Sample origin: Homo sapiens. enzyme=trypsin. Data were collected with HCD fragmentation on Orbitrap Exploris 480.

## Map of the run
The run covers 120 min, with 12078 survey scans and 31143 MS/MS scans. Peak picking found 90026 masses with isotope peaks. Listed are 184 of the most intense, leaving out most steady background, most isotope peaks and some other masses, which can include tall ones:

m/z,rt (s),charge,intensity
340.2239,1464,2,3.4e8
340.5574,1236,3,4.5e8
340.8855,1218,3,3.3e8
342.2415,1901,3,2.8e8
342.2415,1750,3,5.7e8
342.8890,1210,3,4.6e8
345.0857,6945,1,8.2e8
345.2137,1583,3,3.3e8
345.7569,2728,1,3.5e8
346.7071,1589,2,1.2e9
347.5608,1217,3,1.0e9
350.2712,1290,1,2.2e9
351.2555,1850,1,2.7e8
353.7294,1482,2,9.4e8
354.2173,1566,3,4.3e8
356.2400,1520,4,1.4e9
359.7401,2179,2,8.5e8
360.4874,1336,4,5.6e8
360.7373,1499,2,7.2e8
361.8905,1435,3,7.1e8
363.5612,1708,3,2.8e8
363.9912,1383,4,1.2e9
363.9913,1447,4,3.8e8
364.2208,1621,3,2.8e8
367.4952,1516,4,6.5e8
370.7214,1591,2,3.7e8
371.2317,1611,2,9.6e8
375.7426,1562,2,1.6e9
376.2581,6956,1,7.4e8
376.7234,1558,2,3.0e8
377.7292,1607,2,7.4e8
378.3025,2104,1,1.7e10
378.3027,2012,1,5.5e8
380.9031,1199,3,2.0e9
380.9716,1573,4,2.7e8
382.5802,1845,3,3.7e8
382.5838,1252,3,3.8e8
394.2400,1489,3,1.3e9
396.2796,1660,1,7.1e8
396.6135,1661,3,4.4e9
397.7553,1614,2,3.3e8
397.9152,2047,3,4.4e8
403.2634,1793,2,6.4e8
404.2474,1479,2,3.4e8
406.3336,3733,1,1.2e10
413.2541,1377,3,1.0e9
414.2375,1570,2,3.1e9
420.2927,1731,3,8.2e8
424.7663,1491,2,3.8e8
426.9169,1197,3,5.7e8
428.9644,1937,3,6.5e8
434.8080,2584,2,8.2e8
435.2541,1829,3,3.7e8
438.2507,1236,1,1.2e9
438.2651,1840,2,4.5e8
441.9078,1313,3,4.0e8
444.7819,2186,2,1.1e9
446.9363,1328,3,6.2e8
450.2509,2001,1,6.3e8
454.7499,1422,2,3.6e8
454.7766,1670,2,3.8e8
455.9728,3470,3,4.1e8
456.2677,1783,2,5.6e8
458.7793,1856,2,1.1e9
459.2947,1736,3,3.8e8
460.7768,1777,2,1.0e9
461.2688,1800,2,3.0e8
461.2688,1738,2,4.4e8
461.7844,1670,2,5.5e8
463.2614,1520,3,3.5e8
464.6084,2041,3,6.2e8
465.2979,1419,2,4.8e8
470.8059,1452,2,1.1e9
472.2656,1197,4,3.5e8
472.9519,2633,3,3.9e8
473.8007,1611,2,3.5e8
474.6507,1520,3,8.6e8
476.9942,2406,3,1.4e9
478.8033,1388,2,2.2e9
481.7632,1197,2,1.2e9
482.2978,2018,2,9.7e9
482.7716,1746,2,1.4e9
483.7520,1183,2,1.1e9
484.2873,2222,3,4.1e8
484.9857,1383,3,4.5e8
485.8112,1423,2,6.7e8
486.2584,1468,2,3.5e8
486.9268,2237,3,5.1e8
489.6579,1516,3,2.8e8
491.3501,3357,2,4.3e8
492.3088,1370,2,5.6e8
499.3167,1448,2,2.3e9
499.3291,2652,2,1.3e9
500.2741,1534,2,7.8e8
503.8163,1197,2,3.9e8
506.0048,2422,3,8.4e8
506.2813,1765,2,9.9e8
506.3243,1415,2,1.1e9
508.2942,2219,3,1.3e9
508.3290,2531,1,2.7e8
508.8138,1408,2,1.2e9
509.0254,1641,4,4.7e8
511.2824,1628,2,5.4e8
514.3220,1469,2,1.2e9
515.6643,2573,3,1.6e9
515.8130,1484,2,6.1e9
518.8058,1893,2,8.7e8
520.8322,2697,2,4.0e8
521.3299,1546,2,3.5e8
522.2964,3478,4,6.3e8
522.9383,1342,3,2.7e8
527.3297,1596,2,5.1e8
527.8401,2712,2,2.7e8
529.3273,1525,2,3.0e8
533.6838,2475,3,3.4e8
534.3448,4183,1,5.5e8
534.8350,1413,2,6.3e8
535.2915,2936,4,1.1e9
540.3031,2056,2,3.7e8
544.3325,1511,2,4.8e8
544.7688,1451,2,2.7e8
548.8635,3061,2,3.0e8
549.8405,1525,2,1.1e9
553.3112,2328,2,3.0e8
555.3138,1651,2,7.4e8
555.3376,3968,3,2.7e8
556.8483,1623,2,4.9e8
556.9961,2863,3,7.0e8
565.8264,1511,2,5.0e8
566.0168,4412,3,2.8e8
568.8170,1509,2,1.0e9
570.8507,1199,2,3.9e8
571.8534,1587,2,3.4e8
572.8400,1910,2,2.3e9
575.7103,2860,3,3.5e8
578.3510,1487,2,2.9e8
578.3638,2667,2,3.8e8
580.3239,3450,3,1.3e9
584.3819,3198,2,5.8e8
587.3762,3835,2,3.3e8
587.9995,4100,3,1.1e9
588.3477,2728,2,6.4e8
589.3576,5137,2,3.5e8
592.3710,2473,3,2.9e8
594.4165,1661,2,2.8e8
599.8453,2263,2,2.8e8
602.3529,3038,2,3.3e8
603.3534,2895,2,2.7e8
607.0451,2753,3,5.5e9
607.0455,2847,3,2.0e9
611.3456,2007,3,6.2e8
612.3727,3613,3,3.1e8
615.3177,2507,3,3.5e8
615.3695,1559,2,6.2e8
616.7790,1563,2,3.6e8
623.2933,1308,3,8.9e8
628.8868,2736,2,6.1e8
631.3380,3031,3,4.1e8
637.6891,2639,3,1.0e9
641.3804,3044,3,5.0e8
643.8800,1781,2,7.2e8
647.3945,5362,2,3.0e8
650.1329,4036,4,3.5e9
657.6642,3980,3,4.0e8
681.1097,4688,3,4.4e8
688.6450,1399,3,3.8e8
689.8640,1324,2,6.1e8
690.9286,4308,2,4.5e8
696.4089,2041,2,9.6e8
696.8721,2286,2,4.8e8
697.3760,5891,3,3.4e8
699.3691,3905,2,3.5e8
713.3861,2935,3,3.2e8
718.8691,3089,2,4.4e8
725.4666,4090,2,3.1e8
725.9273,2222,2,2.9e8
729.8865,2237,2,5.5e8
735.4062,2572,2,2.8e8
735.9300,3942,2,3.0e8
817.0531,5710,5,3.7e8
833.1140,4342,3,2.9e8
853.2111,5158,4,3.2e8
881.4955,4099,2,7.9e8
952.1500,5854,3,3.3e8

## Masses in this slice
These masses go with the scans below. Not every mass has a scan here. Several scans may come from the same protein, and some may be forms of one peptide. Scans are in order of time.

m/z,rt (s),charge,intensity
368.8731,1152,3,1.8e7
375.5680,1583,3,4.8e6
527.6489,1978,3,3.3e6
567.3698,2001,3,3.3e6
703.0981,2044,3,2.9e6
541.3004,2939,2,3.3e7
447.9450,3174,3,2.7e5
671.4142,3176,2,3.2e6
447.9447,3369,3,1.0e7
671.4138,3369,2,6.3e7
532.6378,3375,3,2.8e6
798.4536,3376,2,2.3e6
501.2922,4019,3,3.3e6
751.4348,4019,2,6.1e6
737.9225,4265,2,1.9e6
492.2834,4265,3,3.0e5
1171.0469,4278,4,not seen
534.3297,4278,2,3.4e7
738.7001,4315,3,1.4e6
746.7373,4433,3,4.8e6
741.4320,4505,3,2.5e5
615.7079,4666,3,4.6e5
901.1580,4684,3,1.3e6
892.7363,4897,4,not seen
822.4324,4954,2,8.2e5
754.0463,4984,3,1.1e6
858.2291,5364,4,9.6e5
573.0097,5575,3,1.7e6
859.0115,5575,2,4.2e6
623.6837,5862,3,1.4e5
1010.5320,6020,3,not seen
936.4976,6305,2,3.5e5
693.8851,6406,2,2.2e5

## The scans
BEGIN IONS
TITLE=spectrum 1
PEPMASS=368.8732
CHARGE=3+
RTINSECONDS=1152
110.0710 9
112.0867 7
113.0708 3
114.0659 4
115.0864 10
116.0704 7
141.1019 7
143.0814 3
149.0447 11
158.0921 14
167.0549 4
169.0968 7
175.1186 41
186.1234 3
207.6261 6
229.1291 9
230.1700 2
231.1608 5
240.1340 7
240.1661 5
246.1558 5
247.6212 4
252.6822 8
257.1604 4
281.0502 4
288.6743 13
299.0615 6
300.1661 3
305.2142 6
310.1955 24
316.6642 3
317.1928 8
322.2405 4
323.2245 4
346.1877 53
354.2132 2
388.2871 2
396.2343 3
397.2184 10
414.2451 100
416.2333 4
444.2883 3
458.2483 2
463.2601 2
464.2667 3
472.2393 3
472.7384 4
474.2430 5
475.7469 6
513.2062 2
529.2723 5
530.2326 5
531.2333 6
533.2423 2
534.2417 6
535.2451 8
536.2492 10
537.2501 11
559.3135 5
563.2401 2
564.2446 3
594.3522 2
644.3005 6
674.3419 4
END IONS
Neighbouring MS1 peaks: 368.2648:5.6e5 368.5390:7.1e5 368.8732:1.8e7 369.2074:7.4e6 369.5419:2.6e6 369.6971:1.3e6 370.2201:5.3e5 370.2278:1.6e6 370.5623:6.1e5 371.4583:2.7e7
Putative IDs:
1. [TMTpro]-RDDPAAR [0.99]
What each peak is:
  414.2451 y4
  346.1877 b3(2+)
  175.1186 y1
  158.0921 y1-NH3
  288.6743 b2(2+)
  115.0864 AA-CO internal
  397.2184 y4-NH3
  229.1291 y2-NH3
  317.1928 y3
  169.0968 PA internal
  112.0867 imm R-NH3
  240.1340 PAA internal
  141.1019 PA-CO internal
  644.3005 y6
  305.2142 whole tag
  207.6261 y4(2+)
  246.1558 y2
  231.1608 b1(2+)
  559.3135 b2-NH3
  529.2723 y5
  674.3419 b3-NH3
  300.1661 y3-NH3
  143.0814 AA internal
  396.2343 y4-H2O

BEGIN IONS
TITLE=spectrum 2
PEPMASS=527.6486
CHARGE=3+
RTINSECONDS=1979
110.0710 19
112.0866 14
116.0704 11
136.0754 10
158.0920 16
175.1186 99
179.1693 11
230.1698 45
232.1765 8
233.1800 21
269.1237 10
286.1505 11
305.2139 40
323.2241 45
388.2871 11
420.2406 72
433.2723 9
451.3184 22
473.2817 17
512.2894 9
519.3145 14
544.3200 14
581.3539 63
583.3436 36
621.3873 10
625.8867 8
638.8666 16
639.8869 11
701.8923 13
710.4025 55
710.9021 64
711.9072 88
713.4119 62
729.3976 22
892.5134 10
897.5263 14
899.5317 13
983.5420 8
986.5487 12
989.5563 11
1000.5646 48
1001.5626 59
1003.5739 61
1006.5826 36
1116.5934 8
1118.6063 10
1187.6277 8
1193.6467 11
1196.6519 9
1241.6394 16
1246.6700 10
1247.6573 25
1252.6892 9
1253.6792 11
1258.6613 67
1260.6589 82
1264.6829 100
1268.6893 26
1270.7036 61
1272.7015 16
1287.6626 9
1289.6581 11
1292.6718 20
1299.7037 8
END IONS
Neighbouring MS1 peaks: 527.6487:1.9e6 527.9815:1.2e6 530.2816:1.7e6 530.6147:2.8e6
Putative IDs:
1. [TMTpro]-DK[TMTpro]GQAGLQR [0.99]
What each peak is:
  175.1186 y1
  420.2406 b1
  581.3539 y8(2+)
  305.2139 whole tag
  583.3436 b6(2+)
  729.3976 y7
  473.2817 y4
  158.0920 y1-NH3
  544.3200 y5
  519.3145 b4(2+)
  112.0866 imm R-NH3
  286.1505 y2-NH3
  639.8869 b7(2+)

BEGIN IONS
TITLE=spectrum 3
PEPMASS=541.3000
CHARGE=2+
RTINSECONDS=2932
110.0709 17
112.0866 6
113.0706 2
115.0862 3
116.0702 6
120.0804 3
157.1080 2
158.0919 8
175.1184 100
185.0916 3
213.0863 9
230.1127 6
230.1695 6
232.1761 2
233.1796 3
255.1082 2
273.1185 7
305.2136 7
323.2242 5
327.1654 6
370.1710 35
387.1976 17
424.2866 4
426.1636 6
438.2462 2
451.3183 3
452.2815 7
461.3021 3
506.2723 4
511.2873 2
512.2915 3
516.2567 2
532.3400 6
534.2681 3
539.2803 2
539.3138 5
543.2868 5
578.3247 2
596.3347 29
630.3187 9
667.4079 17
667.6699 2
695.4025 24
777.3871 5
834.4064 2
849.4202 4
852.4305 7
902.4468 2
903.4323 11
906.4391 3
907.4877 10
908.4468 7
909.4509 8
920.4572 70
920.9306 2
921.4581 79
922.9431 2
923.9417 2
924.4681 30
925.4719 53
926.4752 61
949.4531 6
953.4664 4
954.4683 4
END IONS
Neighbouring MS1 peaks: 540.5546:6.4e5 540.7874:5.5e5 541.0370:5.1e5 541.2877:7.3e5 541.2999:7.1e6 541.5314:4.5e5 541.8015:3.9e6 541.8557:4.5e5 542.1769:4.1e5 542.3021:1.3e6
Putative IDs:
1. [TMTpro]-FSGVPDR [0.95]
What each peak is:
  175.1184 y1
  370.1710 y3-NH3
  596.3347 b3
  695.4025 b4
  387.1976 y3
  667.4079 a4
  907.4877 b6
  630.3187 y6
  158.0919 y1-NH3
  273.1185 y2-NH3
  452.2815 b1
  305.2136 whole tag
  112.0866 imm R-NH3
  543.2868 y5
  539.3138 b2
  424.2866 a1
  120.0804 imm F
  157.1080 y1-H2O
  578.3247 b3-H2O

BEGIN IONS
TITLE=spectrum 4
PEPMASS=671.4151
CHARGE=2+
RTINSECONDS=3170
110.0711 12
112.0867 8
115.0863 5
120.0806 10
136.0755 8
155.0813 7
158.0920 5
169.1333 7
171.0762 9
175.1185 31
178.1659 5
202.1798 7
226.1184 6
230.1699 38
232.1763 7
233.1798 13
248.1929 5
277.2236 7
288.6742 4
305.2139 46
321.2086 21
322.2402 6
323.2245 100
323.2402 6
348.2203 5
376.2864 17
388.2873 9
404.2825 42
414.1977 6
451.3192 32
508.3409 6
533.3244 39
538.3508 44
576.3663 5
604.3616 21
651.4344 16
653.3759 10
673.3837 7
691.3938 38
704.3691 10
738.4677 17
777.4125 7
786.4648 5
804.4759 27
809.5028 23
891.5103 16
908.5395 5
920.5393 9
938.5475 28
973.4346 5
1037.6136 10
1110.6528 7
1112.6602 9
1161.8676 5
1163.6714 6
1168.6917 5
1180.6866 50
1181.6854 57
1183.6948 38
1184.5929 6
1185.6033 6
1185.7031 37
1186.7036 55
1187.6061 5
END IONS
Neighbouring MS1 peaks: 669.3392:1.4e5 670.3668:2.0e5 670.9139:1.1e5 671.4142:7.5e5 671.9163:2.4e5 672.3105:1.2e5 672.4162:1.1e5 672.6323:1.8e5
Putative IDs:
1. [TMTpro]-VEASISK[TMTpro] [0.99]
What each peak is:
  305.2139 whole tag
  538.3508 y2
  404.2825 b1
  533.3244 b2
  691.3938 b4
  451.3192 y1
  938.5475 y6
  804.4759 b5
  809.5028 y5
  604.3616 b3
  376.2864 a1
  738.4677 y4
  891.5103 b6
  651.4344 y3
  920.5393 y6-H2O
  673.3837 b4-H2O
  786.4648 b5-H2O
  576.3663 a3

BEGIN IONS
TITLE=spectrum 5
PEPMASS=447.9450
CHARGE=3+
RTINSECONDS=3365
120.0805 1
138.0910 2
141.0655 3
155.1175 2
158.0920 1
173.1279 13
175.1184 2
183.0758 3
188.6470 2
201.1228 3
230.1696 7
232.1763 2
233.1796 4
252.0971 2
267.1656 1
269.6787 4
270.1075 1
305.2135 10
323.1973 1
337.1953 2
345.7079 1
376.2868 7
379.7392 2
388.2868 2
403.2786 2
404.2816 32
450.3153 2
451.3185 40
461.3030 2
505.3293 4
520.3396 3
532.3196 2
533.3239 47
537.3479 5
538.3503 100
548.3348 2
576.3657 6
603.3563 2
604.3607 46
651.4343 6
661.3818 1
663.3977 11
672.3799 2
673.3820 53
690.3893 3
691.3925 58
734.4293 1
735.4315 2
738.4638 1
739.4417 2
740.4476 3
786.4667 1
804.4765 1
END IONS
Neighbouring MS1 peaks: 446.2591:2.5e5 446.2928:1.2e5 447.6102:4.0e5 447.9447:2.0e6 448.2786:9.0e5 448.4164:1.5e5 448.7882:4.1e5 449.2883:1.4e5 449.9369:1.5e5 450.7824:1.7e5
Same neutral mass as scan 4, in a different charge state, but 3 min later. Shared peaks include scan 4's b2, b3, b4, b5, y1, y2, y3 and y4.
Putative IDs:
1. [TMTpro]-VEASISK[TMTpro] [0.99]
What each peak is:
  538.3503 y2
  691.3925 b4
  673.3820 b4-H2O
  533.3239 b2
  604.3607 b3
  451.3185 y1
  404.2816 b1
  173.1279 SI-CO internal
  663.3977 a4
  305.2135 whole tag
  376.2868 a1
  651.4343 y3
  576.3657 a3
  505.3293 a2
  269.6787 y2(2+)
  201.1228 SI internal
  520.3396 y2-H2O
  738.4638 y4
  786.4667 b5-H2O
  804.4765 b5

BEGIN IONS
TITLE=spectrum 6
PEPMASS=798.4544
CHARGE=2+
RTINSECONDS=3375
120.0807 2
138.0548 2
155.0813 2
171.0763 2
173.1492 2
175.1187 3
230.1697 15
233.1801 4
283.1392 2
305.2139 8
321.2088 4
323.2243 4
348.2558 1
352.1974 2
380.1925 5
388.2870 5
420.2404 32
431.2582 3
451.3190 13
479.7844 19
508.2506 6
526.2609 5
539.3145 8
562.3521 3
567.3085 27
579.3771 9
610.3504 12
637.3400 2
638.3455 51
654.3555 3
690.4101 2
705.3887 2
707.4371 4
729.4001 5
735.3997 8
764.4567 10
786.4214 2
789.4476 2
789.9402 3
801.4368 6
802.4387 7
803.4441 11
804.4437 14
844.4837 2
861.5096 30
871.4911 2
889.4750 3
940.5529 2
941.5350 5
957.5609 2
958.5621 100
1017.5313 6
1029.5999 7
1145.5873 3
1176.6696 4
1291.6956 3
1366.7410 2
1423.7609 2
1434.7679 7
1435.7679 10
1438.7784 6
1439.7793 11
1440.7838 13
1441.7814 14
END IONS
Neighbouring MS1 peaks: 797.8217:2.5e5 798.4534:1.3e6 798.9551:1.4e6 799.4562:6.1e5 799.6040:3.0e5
Putative IDs:
1. [TMTpro]-DFAPPGQQK[TMTpro] [0.99]
What each peak is:
  958.5621 y6
  638.3455 b3
  420.2404 b1
  861.5096 y5
  567.3085 b2
  479.7844 y6(2+)
  451.3190 y1
  610.3504 a3
  764.4567 y4
  579.3771 y2
  305.2139 whole tag
  539.3145 a2
  735.3997 b4
  1029.5999 y7
  508.2506 PPGQQ internal
  1017.5313 b7
  380.1925 PPGQ internal
  941.5350 y6-NH3
  1176.6696 y8
  707.4371 y3
  1145.5873 b8
  789.9402 precursor-NH3(2+)
  562.3521 y2-NH3
  431.2582 y5(2+)
  889.4750 b6
  690.4101 y3-NH3
  844.4837 y5-NH3
  155.0813 PG internal
  120.0807 imm F
  789.4476 precursor-H2O(2+)
  283.1392 PGQ internal

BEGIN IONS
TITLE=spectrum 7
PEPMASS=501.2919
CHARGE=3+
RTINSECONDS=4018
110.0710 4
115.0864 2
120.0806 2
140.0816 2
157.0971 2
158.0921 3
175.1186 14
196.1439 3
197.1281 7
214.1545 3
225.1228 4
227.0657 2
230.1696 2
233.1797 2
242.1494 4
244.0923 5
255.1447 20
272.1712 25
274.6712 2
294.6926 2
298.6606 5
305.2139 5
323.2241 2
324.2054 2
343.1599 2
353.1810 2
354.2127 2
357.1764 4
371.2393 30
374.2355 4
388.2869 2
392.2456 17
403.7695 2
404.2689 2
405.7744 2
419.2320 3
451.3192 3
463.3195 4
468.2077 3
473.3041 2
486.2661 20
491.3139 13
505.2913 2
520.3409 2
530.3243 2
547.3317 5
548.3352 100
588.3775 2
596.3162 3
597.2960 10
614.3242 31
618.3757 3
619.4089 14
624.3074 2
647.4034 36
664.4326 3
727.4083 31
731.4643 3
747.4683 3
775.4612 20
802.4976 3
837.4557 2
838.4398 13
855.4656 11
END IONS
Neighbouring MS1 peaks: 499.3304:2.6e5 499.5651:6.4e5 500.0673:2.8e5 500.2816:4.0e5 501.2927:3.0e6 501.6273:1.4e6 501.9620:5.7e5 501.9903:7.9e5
Putative IDs:
1. [TMTpro]-SVGVQLQDVPR [0.99]
What each peak is:
  548.3352 b3
  647.4034 b4
  727.4083 y6
  614.3242 y5
  371.2393 y3
  272.1712 y2
  255.1447 y2-NH3
  775.4612 b5
  486.2661 y4
  392.2456 b1
  619.4089 a4
  175.1186 y1
  838.4398 y7-NH3
  491.3139 b2
  855.4656 y7
  597.2960 y5-NH3
  197.1281 VP internal
  305.2139 whole tag
  244.0923 QD internal
  298.6606 y5-H2O(2+)
  357.1764 LQD internal
  242.1494 QL internal
  463.3195 a2
  747.4683 a5
  158.0921 y1-NH3
  214.1545 QL-CO internal
  596.3162 y5-H2O
  419.2320 y7-H2O(2+)
  157.0971 VG internal
  354.2127 y3-NH3
  473.3041 b2-H2O
  837.4557 y7-H2O
  343.1599 QDV internal
  530.3243 b3-H2O
  520.3409 a3

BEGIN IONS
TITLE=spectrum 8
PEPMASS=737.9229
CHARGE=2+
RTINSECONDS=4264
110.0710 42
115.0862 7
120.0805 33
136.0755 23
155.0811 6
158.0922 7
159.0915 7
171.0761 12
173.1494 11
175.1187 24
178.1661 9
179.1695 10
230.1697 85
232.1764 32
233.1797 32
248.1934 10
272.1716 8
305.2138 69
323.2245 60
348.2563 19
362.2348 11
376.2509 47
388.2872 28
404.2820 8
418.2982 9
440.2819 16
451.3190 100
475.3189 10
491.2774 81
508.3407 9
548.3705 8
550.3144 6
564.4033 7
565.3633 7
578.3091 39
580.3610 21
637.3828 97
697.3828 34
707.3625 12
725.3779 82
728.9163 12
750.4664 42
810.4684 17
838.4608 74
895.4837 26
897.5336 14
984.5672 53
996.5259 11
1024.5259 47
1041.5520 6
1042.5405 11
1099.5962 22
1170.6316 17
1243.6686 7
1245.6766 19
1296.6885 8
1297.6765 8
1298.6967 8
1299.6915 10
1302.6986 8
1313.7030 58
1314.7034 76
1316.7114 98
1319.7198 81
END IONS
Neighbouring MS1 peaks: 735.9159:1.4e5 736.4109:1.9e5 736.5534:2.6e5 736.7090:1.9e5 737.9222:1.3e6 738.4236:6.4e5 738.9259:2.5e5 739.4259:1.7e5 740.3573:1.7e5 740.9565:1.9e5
Putative IDs:
1. [TMTpro]-AN[Deamidated]SFLGEK[TMTpro] [0.99]
What each peak is:
  451.3190 y1
  637.3828 y3
  725.3779 b4
  491.2774 b2
  838.4608 b5
  305.2138 whole tag
  984.5672 y6
  376.2509 b1
  1024.5259 b7
  750.4664 y4
  578.3091 b3
  697.3828 a4
  120.0805 imm F
  895.4837 b6
  1099.5962 y7
  580.3610 y2
  348.2563 a1
  810.4684 a5
  897.5336 y5
  728.9163 precursor-H2O(2+)
  707.3625 b4-H2O
  996.5259 a7
  550.3144 a3

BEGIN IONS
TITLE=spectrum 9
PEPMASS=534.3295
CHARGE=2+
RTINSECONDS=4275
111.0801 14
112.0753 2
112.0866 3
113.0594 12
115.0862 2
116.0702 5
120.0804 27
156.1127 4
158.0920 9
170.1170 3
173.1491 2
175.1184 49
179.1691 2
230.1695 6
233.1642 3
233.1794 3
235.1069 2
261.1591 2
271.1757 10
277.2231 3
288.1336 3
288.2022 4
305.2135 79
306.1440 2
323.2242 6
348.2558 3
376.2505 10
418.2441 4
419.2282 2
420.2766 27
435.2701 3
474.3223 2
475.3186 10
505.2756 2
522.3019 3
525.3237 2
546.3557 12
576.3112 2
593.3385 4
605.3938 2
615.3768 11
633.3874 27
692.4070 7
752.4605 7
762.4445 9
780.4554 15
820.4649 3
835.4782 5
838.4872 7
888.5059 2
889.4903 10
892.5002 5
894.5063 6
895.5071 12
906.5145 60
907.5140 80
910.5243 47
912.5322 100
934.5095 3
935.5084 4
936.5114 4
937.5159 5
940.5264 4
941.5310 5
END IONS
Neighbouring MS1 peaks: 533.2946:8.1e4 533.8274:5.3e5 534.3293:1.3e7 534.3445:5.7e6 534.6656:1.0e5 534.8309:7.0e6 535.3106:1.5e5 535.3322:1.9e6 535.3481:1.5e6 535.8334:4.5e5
Putative IDs:
1. [TMTpro]-AVASFLR [0.99]
What each peak is:
  305.2135 whole tag
  175.1184 y1
  120.0804 imm F
  633.3874 b4
  780.4554 b5
  546.3557 b3
  615.3768 b4-H2O
  271.1757 y2-NH3
  376.2505 b1
  475.3186 b2
  158.0920 y1-NH3
  762.4445 b5-H2O
  752.4605 a5
  692.4070 y6
  593.3385 y5
  418.2441 y3-NH3
  288.2022 y2
  288.1336 ASF-H2O internal
  112.0866 imm R-NH3
  348.2558 a1
  435.2701 y3
  522.3019 y4
  505.2756 y4-NH3
  306.1440 ASF internal
  605.3938 a4
  525.3237 precursor-H2O(2+)
  576.3112 y5-NH3
  419.2282 ASFL internal

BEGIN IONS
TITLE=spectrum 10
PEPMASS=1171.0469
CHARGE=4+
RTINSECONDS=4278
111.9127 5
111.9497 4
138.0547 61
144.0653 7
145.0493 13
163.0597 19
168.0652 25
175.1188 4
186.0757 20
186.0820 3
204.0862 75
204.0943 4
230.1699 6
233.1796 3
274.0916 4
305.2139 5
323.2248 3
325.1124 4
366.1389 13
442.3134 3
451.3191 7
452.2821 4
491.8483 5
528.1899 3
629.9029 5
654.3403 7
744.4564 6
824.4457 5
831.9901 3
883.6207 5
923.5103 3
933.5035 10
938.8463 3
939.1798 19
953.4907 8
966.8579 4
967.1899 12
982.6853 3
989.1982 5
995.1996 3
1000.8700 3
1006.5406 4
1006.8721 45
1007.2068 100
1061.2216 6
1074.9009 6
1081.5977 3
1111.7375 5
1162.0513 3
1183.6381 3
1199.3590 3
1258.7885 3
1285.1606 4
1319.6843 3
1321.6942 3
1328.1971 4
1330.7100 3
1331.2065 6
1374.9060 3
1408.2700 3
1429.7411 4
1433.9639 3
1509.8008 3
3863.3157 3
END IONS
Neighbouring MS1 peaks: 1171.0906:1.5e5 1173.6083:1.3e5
Putative IDs:
1. [TMTpro]-FSDGLESNSSTQFEVK[TMTpro]K[TMTpro] plus an N-glycan near 1865 Da; its composition is open, taking the precursor as the M+1 isotope peak [0.90]
What each peak is:
  1007.2068 Y1(3+)+i
  204.0862 HexNAc oxonium
  138.0547 HexNAc fragment oxonium
  1006.8721 Y1(3+)
  168.0652 HexNAc-2H2O oxonium
  186.0757 HexNAc-H2O oxonium
  939.1798 Y0(3+)
  366.1389 HexHexNAc oxonium
  953.4907 b6
  451.3191 y1
  654.3403 b3
  144.0653 HexNAc fragment oxonium
  744.4564 y7(2+)
  491.8483 y3(2+)
  824.4457 b5
  1111.7375 y4
  883.6207 y2
  305.2139 whole tag
  629.9029 y5(2+)
  452.2821 b1
  442.3134 y2(2+)
  982.6853 y3
  1258.7885 y5
  1081.5977 y14(2+)
  1509.8008 Y1(2+)
  1408.2700 Y0(2+)
  923.5103 y11-NH3(2+)
  528.1899 Hex2HexNAc oxonium

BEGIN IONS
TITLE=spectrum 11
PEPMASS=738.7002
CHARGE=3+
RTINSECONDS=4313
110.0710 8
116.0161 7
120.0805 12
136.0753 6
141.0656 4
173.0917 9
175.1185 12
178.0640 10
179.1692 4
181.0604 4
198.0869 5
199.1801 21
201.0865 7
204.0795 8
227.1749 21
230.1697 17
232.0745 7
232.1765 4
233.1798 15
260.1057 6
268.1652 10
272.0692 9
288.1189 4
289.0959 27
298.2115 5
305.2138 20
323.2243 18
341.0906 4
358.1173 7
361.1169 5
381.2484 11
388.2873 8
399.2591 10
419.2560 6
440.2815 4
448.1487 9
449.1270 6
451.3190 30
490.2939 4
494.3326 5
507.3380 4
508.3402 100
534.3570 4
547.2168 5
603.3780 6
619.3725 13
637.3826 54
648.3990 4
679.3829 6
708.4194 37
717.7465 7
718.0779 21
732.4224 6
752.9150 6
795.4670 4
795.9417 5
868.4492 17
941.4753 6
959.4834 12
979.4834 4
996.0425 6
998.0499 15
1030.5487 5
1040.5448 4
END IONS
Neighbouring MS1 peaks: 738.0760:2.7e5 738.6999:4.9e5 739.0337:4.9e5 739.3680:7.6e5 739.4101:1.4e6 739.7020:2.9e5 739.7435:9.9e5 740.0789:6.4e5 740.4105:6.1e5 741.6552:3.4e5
Putative IDs:
1. LLATLC[Carbamidomethyl]SAEVC[Carbamidomethyl]QC[Carbamidomethyl]AEGK[TMTpro] [0.99]
What each peak is:
  508.3402 y2
  637.3826 y3
  708.4194 y4
  451.3190 y1
  289.0959 C[Carbamidomethyl]Q internal
  227.1749 b2
  199.1801 a2
  305.2138 whole tag
  868.4492 y5
  619.3725 y3-H2O
  959.4834 b9
  381.2484 b4-H2O
  399.2591 b4
  173.0917 AT internal
  448.1487 C[Carbamidomethyl]SAE internal
  204.0795 C[Carbamidomethyl]A-CO internal
  232.0745 C[Carbamidomethyl]A internal
  201.0865 AE internal
  941.4753 b9-H2O
  449.1270 C[Carbamidomethyl]QC[Carbamidomethyl] internal
  260.1057 VC[Carbamidomethyl] internal
  298.2115 b3
  361.1169 C[Carbamidomethyl]AE internal
  494.3326 b5-H2O
  288.1189 SAE internal
  1040.5448 b10-H2O
  979.4834 y6-NH3

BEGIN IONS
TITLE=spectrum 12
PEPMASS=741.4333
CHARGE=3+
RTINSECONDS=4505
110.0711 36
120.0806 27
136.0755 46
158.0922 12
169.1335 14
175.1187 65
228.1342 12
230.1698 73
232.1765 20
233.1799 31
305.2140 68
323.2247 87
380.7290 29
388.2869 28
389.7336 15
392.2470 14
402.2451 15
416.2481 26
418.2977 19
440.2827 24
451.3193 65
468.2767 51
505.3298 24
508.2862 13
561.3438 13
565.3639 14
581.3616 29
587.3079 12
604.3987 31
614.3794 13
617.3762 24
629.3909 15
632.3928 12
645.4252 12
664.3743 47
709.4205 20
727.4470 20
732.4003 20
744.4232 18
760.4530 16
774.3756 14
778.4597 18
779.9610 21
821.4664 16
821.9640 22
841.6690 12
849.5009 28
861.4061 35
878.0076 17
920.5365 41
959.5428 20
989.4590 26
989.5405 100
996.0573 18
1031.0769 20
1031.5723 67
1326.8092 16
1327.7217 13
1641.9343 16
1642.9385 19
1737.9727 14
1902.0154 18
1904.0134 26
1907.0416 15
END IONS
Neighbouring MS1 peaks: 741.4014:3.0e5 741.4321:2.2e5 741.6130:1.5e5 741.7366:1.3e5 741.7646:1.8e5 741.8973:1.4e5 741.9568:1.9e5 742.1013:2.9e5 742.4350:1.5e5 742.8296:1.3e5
Putative IDs:
1. [TMTpro]-YIYGK[TMTpro]PVQ[Deamidated]GVAYVR [0.95]
What each peak is:
  989.5405 y9
  305.2140 whole tag
  175.1187 y1
  468.2767 b1
  664.3743 y6
  136.0755 imm Y
  581.3616 b2
  440.2827 a1
  617.3762 b5(2+)
  821.9640 y12(2+)+i
  779.9610 b8(2+)
  1642.9385 y12+i
  744.4232 b3
  878.0076 y13(2+)
  821.4664 y12(2+)
  1641.9343 y12
  1737.9727 y13-NH3
  508.2862 y4
  158.0922 y1-NH3
  228.1342 GVA internal

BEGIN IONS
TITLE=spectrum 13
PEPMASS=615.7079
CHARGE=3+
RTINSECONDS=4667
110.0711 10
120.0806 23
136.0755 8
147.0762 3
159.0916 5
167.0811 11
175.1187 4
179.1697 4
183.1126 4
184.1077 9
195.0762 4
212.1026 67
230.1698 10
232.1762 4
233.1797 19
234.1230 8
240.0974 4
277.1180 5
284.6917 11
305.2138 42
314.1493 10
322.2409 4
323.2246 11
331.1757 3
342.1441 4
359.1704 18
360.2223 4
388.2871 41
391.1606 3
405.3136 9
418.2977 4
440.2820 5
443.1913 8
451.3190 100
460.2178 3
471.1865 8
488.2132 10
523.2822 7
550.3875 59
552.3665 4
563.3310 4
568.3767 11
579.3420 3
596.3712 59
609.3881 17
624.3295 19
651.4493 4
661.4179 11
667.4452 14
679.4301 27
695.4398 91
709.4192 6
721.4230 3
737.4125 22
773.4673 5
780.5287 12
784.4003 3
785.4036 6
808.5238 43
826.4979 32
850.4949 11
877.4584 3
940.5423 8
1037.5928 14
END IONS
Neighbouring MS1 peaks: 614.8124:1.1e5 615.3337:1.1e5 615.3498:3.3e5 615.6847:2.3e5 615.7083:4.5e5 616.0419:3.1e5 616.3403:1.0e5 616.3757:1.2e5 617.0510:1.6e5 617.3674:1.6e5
Putative IDs:
1. K[TMTpro]YVLPNFEVK[TMTpro] [0.90]
2. [TMTpro]-KYVLPNFEVK[TMTpro] [0.05]
Localization is not certain.
What each peak is (best match):
  451.3190 y1
  695.4398 b3
  212.1026 PN internal
  596.3712 b2
  550.3875 y2
  808.5238 b4
  305.2138 whole tag
  826.4979 y4
  679.4301 y3
  120.0806 imm F
  359.1704 PNF internal
  1037.5928 y6
  667.4452 a3
  780.5287 a4
  568.3767 a2
  661.4179 y3-H2O
  488.2132 PNFE internal
  184.1077 PN-CO internal
  405.3136 a1
  136.0755 imm Y
  940.5423 y5
  277.1180 FE internal
  391.1606 NFE internal
  579.3420 b2-NH3

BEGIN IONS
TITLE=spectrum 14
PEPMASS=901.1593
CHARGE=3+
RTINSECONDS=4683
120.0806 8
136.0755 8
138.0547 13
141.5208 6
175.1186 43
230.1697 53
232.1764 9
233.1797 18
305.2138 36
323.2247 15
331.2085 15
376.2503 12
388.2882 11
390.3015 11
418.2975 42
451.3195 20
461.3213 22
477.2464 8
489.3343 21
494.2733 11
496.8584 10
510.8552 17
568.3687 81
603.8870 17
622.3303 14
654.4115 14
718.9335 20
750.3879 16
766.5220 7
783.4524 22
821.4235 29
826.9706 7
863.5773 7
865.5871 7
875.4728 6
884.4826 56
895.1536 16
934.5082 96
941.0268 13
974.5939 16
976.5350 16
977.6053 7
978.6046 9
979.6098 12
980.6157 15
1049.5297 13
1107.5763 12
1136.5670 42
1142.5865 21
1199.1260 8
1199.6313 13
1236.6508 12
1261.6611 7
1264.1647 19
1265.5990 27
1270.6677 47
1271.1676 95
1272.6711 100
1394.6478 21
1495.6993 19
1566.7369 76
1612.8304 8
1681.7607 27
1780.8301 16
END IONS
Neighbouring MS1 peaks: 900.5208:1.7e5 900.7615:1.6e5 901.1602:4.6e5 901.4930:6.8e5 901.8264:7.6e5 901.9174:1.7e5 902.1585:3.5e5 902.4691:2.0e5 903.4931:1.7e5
Putative IDs:
1. [TMTpro]-LAK[TMTpro]VDATEESDLAQQYGVR [0.99]
What each peak is:
  934.5082 y8
  568.3687 b5(2+)
  1566.7369 y14
  884.4826 b11(2+)
  175.1186 y1
  418.2975 b1
  1136.5670 y10
  305.2138 whole tag
  821.4235 y7
  1681.7607 y15
  1265.5990 y11
  461.3213 b3(2+)
  783.4524 b9(2+)
  1142.5865 y18(2+)
  1394.6478 y12
  489.3343 b2
  718.9335 b8(2+)
  1495.6993 y13
  603.8870 b6(2+)
  510.8552 b4(2+)
  1780.8301 y16
  750.3879 y6
  895.1536 precursor-H2O(3+)
  976.5350 b13(2+)
  331.2085 y3
  654.4115 b7(2+)
  622.3303 y5
  1049.5297 y9
  941.0268 b12(2+)
  390.3015 a1
  494.2733 y4
  136.0755 imm Y
  477.2464 y4-NH3
  826.9706 b10(2+)
  875.4728 b11-H2O(2+)

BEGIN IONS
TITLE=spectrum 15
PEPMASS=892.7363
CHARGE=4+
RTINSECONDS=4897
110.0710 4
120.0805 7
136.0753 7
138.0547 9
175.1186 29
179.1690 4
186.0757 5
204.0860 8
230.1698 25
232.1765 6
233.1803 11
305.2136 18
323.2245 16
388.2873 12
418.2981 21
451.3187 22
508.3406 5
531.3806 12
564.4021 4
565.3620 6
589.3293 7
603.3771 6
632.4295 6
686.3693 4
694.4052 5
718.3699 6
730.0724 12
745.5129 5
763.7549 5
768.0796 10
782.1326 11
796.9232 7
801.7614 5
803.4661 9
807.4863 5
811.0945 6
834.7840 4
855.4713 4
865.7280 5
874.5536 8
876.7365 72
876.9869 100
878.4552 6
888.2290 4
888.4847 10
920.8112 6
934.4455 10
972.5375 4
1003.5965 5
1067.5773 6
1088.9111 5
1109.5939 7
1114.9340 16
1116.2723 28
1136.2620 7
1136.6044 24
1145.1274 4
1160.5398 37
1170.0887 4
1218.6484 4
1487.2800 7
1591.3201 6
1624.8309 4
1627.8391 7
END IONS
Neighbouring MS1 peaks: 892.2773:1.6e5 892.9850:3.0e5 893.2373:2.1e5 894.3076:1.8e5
Putative IDs:
1. [TMTpro]-LITLEEEM[Oxidation]TK[TMTpro]YK[TMTpro]PESEELTAER [0.99]
What each peak is:
  876.9869 precursor-CH4SO(4+)+i
  876.7365 precursor-CH4SO(4+)
  1160.5398 y10
  175.1186 y1
  418.2981 b1
  305.2136 whole tag
  531.3806 b2
  730.0724 y13(3+)
  934.4455 y8
  888.4847 precursor-NH3(4+)
  803.4661 b12(3+)
  874.5536 b5
  136.0753 imm Y
  589.3293 y5
  796.9232 y11(2+)
  878.4552 y12(2+)
  718.3699 y6
  632.4295 b3
  1003.5965 b6
  763.7549 y14(3+)
  745.5129 b4
  1218.6484 y15(2+)
  1145.1274 y14(2+)
  888.2290 precursor-H2O(4+)

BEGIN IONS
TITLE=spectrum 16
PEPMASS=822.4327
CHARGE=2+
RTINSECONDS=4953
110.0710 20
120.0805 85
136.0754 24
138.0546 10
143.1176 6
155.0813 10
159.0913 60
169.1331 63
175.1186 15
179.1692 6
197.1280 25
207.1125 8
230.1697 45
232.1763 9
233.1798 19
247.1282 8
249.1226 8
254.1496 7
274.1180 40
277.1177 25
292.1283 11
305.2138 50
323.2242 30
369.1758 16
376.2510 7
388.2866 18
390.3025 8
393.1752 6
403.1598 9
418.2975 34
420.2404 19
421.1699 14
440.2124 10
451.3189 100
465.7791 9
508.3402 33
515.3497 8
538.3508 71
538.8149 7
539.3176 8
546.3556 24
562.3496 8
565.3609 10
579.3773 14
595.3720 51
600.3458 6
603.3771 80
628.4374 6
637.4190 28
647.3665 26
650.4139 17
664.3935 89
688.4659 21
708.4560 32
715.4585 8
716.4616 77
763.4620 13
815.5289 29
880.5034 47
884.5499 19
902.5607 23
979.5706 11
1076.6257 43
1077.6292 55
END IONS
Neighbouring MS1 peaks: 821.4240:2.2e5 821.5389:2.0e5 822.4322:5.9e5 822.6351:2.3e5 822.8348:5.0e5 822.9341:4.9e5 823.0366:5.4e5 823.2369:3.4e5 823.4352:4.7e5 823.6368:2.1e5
Putative IDs:
1. GSFEFPVGDAVSK[TMTpro] [0.99]
What each peak is:
  451.3189 y1
  120.0805 imm F
  538.3508 y2
  1077.6292 y8+i
  305.2138 whole tag
  880.5034 y6
  1076.6257 y8
  274.1180 b3-H2O
  708.4560 y4
  637.4190 y3
  369.1758 PVGD internal
  421.1699 b4
  979.5706 y7
  292.1283 b3
  440.2124 PVGDA internal
  403.1598 b4-H2O
  539.3176 y8(2+)+i
  538.8149 y8(2+)
  254.1496 PVG internal
  393.1752 a4

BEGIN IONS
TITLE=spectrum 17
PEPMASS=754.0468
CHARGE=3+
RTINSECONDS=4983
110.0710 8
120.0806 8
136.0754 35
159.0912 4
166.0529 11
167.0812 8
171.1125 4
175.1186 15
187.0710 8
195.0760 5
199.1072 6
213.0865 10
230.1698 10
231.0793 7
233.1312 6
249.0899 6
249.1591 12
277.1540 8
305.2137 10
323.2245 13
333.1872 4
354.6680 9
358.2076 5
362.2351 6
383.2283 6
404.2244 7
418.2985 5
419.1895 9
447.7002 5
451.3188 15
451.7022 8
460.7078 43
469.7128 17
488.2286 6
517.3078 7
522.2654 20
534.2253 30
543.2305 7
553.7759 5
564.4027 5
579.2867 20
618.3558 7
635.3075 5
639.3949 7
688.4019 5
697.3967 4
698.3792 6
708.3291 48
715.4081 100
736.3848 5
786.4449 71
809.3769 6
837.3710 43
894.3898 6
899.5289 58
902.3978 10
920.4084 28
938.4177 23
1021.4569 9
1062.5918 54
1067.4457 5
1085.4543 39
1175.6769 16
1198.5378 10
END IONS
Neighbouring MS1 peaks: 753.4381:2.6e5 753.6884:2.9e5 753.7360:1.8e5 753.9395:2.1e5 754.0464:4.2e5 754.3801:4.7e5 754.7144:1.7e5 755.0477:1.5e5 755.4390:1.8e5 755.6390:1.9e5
Putative IDs:
1. [TMTpro]-GC[Carbamidomethyl]GEQ[Deamidated]TM[Oxidation]IYLAPTLAASR [0.99]
What each peak is:
  715.4081 y7
  786.4449 y8
  899.5289 y9
  1062.5918 y10
  708.3291 b4
  837.3710 b5
  1085.4543 b7
  136.0754 imm Y
  920.4084 b6-H2O
  938.4177 b6
  522.2654 b2
  579.2867 b3
  1175.6769 y11
  175.1186 y1
  249.1591 IY-CO internal
  305.2137 whole tag
  1198.5378 b8
  1021.4569 b7-CH4SO
  277.1540 IY internal
  187.0710 GE internal
  517.3078 y5
  231.0793 TM[Oxidation]-H2O internal
  618.3558 y6
  404.2244 y4
  362.2351 b1
  249.0899 TM[Oxidation] internal
  698.3792 y7-NH3
  383.2283 LAPT internal
  199.1072 PT internal
  809.3769 a5
  1067.4457 b7-H2O
  358.2076 y7(2+)
  333.1872 y3
  171.1125 PT-CO internal
  697.3967 y7-H2O

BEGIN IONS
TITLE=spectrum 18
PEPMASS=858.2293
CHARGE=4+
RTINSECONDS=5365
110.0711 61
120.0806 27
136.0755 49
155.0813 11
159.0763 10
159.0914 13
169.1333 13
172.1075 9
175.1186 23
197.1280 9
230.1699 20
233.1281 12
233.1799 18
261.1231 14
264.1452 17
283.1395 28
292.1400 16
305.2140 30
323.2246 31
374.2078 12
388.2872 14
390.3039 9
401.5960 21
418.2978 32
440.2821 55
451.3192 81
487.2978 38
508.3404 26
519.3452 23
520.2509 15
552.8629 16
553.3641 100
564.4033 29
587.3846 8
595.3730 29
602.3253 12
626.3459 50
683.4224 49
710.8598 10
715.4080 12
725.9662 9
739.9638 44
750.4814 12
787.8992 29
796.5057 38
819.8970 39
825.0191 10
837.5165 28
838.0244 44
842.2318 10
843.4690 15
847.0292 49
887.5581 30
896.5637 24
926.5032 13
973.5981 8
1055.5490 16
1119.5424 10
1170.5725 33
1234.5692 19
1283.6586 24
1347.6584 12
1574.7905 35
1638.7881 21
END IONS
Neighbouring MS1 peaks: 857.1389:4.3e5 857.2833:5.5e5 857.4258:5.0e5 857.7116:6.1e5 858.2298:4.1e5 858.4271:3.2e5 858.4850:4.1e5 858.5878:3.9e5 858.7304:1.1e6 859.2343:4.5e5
Putative IDs:
1. [TMTpro]-ITPGK[TMTpro]PYILTVPGHLDEM[Oxidation]QLDIQAR [0.99]
What each peak is:
  553.3641 b5(2+)
  110.0711 imm H
  136.0755 imm Y
  683.4224 b7(2+)
  847.0292 b10(2+)
  838.0244 b10-H2O(2+)
  739.9638 b8(2+)
  819.8970 y14(2+)
  487.2978 y4
  796.5057 b9(2+)
  1574.7905 y14-CH4SO
  1170.5725 y10-CH4SO
  418.2978 b1
  305.2140 whole tag
  887.5581 b11-H2O(2+)
  787.8992 y14-CH4SO(2+)
  1283.6586 y11-CH4SO
  896.5637 b11(2+)
  519.3452 b2
  175.1186 y1
  1638.7881 y14
  1234.5692 y10
  1055.5490 y9-CH4SO
  292.1400 PGH internal
  520.2509 PGHLD internal
  843.4690 y7
  261.1231 PY internal
  169.1333 VP-CO internal
  926.5032 y8-CH4SO
  602.3253 y5
  233.1281 PY-CO internal
  715.4080 y6
  1347.6584 y11
  374.2078 PYI internal
  155.0813 PG internal
  1119.5424 y9
  842.2318 precursor-CH4SO(4+)
  197.1280 VP internal
  390.3039 a1
  973.5981 b13(2+)
  587.3846 PGK[TMTpro] internal

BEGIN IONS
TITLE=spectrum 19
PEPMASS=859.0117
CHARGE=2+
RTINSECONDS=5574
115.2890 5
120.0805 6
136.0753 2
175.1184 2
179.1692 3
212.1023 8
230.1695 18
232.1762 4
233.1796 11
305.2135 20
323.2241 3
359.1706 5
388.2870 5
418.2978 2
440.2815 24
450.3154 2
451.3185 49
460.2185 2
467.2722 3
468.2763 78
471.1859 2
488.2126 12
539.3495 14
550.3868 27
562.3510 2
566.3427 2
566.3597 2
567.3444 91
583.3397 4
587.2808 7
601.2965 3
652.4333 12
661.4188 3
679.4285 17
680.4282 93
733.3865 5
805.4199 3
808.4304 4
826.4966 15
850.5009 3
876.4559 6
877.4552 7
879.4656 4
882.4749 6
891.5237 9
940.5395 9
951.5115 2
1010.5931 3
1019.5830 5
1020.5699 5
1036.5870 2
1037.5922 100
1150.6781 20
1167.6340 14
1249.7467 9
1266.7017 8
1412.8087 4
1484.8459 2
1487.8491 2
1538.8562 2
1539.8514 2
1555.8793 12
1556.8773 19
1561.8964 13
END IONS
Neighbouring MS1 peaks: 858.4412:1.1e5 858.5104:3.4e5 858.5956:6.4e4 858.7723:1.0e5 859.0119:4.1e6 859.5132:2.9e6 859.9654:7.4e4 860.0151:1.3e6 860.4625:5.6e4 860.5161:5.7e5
Relative to scan 13, the neutral mass is about 128.09 Da lighter. Recurring here: that scan's y1, y2, y3, y4, y5 and y6. Shifted by that mass: scan 13's b2 to 468.2763 (b1 here), b3 to 567.3444 (b2 here), b4 to 680.4282 (b3 here).
Putative IDs:
1. [TMTpro]-YVLPNFEVK[TMTpro] [0.99]
What each peak is:
  1037.5922 y6
  680.4282 b3
  567.3444 b2
  468.2763 b1
  451.3185 y1
  550.3868 y2
  440.2815 a1
  305.2135 whole tag
  1150.6781 y7
  679.4285 y3
  826.4966 y4
  539.3495 a2
  1167.6340 b7
  488.2126 PNFE internal
  652.4333 a3
  1249.7467 y8
  891.5237 b5
  940.5395 y5
  1266.7017 b8
  212.1023 PN internal
  587.2808 PNFEV internal
  120.0805 imm F
  359.1706 PNF internal
  1019.5830 y6-H2O
  661.4188 y3-H2O
  850.5009 precursor-NH3(2+)
  136.0753 imm Y

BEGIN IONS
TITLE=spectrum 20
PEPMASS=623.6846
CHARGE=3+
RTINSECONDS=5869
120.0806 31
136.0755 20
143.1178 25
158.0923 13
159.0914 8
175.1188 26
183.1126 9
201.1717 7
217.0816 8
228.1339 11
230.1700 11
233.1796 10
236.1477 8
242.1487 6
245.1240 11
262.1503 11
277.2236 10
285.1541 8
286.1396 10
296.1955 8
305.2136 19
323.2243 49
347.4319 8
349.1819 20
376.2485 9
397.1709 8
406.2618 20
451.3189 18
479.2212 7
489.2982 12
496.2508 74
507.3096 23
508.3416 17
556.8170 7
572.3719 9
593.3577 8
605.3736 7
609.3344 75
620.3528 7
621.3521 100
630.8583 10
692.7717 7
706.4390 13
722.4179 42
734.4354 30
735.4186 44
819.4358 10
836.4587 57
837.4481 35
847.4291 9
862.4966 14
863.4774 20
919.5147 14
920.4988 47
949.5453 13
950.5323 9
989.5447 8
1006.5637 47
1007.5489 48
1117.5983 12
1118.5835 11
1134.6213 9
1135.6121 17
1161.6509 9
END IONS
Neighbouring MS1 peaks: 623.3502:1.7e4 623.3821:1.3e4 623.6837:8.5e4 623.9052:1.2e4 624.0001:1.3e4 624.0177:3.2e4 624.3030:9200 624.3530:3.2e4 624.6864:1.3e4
Putative IDs:
1. [TMTpro]-TTNIQ[Deamidated]GINLLFSSR [0.75]
2. [TMTpro]-TTNIQGIN[Deamidated]LLFSSR [0.20]
Localization is not certain.
What each peak is (best match):
  621.3521 b3
  609.3344 y5
  496.2508 y4
  836.4587 y7
  920.4988 b6
  1006.5637 y9
  722.4179 y6
  120.0806 imm F
  734.4354 b4
  175.1188 y1
  507.3096 b2
  349.1819 y3
  406.2618 b1
  863.4774 b5
  305.2136 whole tag
  1135.6121 y10
  158.0923 y1-NH3
  949.5453 y8
  706.4390 a4
  489.2982 b2-H2O
  1117.5983 y10-H2O
  228.1339 NI internal
  1118.5835 y10-NH3
  245.1240 y2-NH3
  262.1503 y2
  819.4358 y7-NH3
  989.5447 y9-NH3
  285.1541 GIN internal
  593.3577 a3
  479.2212 y4-NH3

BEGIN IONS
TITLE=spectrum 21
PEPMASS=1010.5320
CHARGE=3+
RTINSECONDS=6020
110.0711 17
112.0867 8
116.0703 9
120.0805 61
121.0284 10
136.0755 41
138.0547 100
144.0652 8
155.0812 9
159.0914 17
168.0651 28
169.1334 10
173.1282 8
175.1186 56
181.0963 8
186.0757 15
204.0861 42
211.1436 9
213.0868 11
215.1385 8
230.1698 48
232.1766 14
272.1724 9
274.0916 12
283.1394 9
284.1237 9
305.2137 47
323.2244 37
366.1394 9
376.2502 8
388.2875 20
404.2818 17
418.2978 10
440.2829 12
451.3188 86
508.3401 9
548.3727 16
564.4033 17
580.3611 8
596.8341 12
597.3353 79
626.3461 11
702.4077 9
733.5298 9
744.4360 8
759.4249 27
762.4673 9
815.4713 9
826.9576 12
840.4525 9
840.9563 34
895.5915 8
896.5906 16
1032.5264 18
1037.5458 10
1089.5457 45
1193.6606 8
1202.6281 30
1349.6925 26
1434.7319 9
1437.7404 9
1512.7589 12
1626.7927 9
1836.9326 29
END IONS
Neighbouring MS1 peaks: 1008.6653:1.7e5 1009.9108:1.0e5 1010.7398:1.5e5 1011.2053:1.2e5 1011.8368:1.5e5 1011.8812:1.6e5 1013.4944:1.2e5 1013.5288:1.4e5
Putative IDs:
1. [TMTpro]-EK[TMTpro]PDDPLNYFLGGC[Carbamidomethyl]AGGLTLGAR [0.90]
What each peak is:
  597.3353 b5(2+)
  120.0805 imm F
  175.1186 y1
  305.2137 whole tag
  1089.5457 y12
  136.0755 imm Y
  840.9563 b9(2+)
  1202.6281 y13
  1836.9326 y18
  759.4249 b8(2+)
  1349.6925 y14
  1032.5264 y11
  1512.7589 y15
  1626.7927 y16
  702.4077 b7(2+)
  815.4713 y9
  744.4360 y8
  112.0867 imm R-NH3
  1193.6606 b5

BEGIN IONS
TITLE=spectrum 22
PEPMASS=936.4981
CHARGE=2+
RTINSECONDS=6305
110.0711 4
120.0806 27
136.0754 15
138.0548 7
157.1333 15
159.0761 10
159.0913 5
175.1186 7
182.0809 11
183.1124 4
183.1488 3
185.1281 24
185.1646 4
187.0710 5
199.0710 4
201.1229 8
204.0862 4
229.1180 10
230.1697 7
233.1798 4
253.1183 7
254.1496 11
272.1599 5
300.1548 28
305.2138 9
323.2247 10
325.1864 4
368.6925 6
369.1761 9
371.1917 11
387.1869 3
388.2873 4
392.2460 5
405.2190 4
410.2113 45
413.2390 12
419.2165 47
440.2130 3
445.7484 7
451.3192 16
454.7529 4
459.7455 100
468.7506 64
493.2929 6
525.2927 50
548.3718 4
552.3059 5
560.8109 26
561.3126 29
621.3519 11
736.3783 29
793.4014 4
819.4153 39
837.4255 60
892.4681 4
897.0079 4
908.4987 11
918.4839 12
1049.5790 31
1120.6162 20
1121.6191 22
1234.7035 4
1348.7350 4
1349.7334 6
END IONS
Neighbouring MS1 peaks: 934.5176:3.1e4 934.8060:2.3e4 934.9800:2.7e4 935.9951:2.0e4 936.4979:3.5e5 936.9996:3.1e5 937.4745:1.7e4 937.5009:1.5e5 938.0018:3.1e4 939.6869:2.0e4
Putative IDs:
1. [TMTpro]-STQDTVIALDALSAY [0.99]
What each peak is:
  837.4255 b5
  819.4153 b5-H2O
  1049.5790 b7
  736.3783 b4
  300.1548 ALD internal
  1121.6191 b8+i
  1120.6162 b8
  136.0754 imm Y
  413.2390 IALD internal
  918.4839 b6-H2O
  371.1917 ALDA internal
  621.3519 b3
  182.0809 y1
  254.1496 ALS-H2O internal
  305.2138 whole tag
  253.1183 y2
  1349.7334 b10+i
  493.2929 b2
  392.2460 b1
  272.1599 ALS internal
  1348.7350 b10
  387.1869 DALS internal

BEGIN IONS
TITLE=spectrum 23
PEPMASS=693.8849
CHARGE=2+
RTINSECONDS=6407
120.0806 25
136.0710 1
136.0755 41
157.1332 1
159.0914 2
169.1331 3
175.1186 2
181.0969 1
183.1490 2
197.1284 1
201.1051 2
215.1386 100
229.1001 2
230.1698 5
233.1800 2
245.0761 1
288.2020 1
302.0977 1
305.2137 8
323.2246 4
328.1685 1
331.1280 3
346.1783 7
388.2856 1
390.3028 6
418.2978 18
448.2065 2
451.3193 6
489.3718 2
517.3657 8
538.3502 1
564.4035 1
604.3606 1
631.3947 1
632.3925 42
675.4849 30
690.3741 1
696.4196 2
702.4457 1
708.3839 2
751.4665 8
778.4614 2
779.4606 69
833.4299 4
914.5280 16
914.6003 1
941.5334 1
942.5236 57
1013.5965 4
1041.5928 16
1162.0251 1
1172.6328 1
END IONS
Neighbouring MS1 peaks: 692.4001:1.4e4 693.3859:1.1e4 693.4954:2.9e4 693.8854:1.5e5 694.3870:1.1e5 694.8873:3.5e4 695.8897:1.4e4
Putative IDs:
1. [TMTpro]-LVDFYVMPV [0.99]
What each peak is:
  215.1386 y2
  779.4606 b4
  942.5236 b5
  632.3925 b3
  136.0755 imm Y
  120.0806 imm F
  418.2978 b1
  1041.5928 b6
  914.5280 a5
  517.3657 b2
  305.2137 whole tag
  751.4665 a4
  346.1783 y3
  390.3028 a1
  1013.5965 a6
  229.1001 MP internal
  201.1051 MP-CO internal
  489.3718 a2
  328.1685 y3-H2O
  1172.6328 b7
  197.1284 y2-H2O

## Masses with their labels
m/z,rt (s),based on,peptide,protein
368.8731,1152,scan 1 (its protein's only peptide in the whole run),[TMTpro]-RDDPAAR,KHDRBS1 (rests on one peptide)
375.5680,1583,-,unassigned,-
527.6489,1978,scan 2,[TMTpro]-DK[TMTpro]GQAGLQR,C4A (or a close relative)
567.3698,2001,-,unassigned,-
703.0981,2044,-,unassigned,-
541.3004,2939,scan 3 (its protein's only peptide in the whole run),[TMTpro]-FSGVPDR,IGKV2D-24 (or a close relative) (rests on one peptide)
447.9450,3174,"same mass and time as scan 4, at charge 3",[TMTpro]-VEASISK[TMTpro],C4A (or a close relative)
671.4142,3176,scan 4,[TMTpro]-VEASISK[TMTpro],C4A (or a close relative)
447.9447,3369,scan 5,[TMTpro]-VEASISK[TMTpro],C4A (or a close relative)
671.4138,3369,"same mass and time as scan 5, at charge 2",[TMTpro]-VEASISK[TMTpro],C4A (or a close relative)
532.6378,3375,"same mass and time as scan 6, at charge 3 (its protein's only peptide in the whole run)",[TMTpro]-DFAPPGQQK[TMTpro],TMEM109 (rests on one peptide)
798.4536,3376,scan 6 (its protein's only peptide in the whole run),[TMTpro]-DFAPPGQQK[TMTpro],TMEM109 (rests on one peptide)
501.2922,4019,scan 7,[TMTpro]-SVGVQLQDVPR,C4A (or a close relative)
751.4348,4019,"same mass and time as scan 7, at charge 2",[TMTpro]-SVGVQLQDVPR,C4A (or a close relative)
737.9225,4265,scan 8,[TMTpro]-AN[Deamidated]SFLGEK[TMTpro],C4A
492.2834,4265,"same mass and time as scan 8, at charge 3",[TMTpro]-AN[Deamidated]SFLGEK[TMTpro],C4A
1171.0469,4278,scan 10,"[TMTpro]-FSDGLESNSSTQFEVK[TMTpro]K[TMTpro] with an N-glycan of about 1865 Da, composition not settled, taking the precursor as the M+1 isotope peak",C4A (or a close relative)
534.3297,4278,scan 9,[TMTpro]-AVASFLR,CPB2
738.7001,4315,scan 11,LLATLC[Carbamidomethyl]SAEVC[Carbamidomethyl]QC[Carbamidomethyl]AEGK[TMTpro],C4A (or a close relative)
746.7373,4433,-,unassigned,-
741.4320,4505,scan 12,[TMTpro]-YIYGK[TMTpro]PVQ[Deamidated]GVAYVR,C4A (or a close relative)
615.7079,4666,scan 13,K[TMTpro]YVLPNFEVK[TMTpro] (site uncertain),C4A (or a close relative)
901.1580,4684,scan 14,[TMTpro]-LAK[TMTpro]VDATEESDLAQQYGVR,P4HB
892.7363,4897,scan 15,[TMTpro]-LITLEEEM[Oxidation]TK[TMTpro]YK[TMTpro]PESEELTAER,P4HB
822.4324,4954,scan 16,GSFEFPVGDAVSK[TMTpro],C4A (or a close relative)
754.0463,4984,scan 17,[TMTpro]-GC[Carbamidomethyl]GEQ[Deamidated]TM[Oxidation]IYLAPTLAASR,C4A (or a close relative)
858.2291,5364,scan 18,[TMTpro]-ITPGK[TMTpro]PYILTVPGHLDEM[Oxidation]QLDIQAR,C4A (or a close relative)
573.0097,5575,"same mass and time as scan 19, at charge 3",[TMTpro]-YVLPNFEVK[TMTpro],C4A (or a close relative)
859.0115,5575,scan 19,[TMTpro]-YVLPNFEVK[TMTpro],C4A (or a close relative)
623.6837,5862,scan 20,[TMTpro]-TTNIQ[Deamidated]GINLLFSSR (site uncertain),C4A (or a close relative)
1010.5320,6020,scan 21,[TMTpro]-EK[TMTpro]PDDPLNYFLGGC[Carbamidomethyl]AGGLTLGAR,NDUFA11
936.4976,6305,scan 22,[TMTpro]-STQDTVIALDALSAY,C4A (or a close relative)
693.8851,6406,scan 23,[TMTpro]-LVDFYVMPV,CPB2

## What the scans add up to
- Scans 2, 4, 5, 7, 8, 10, 11, 12, 13, 16, 17, 18, 19, 20 and 22: 14 peptides of Complement C4-A (C4A, P0C0L4). These scans cover residues 38-48, 124-137, 219-283, 748-756, 917-929, 1009-1026, 1168-1182, 1301-1315 and 1578-1594 of its 1744 residues. 13 of the peptides could also come from a close relative.
- Scans 9 and 23: 2 peptides of Carboxypeptidase B2 (CPB2, Q96IY4). These scans cover residues 214-222 and 291-297 of its 423 residues.
- Scans 14 and 15: 2 peptides of Protein disulfide-isomerase (P4HB, P07237). These scans cover residues 79-97 and 317-338 of its 508 residues.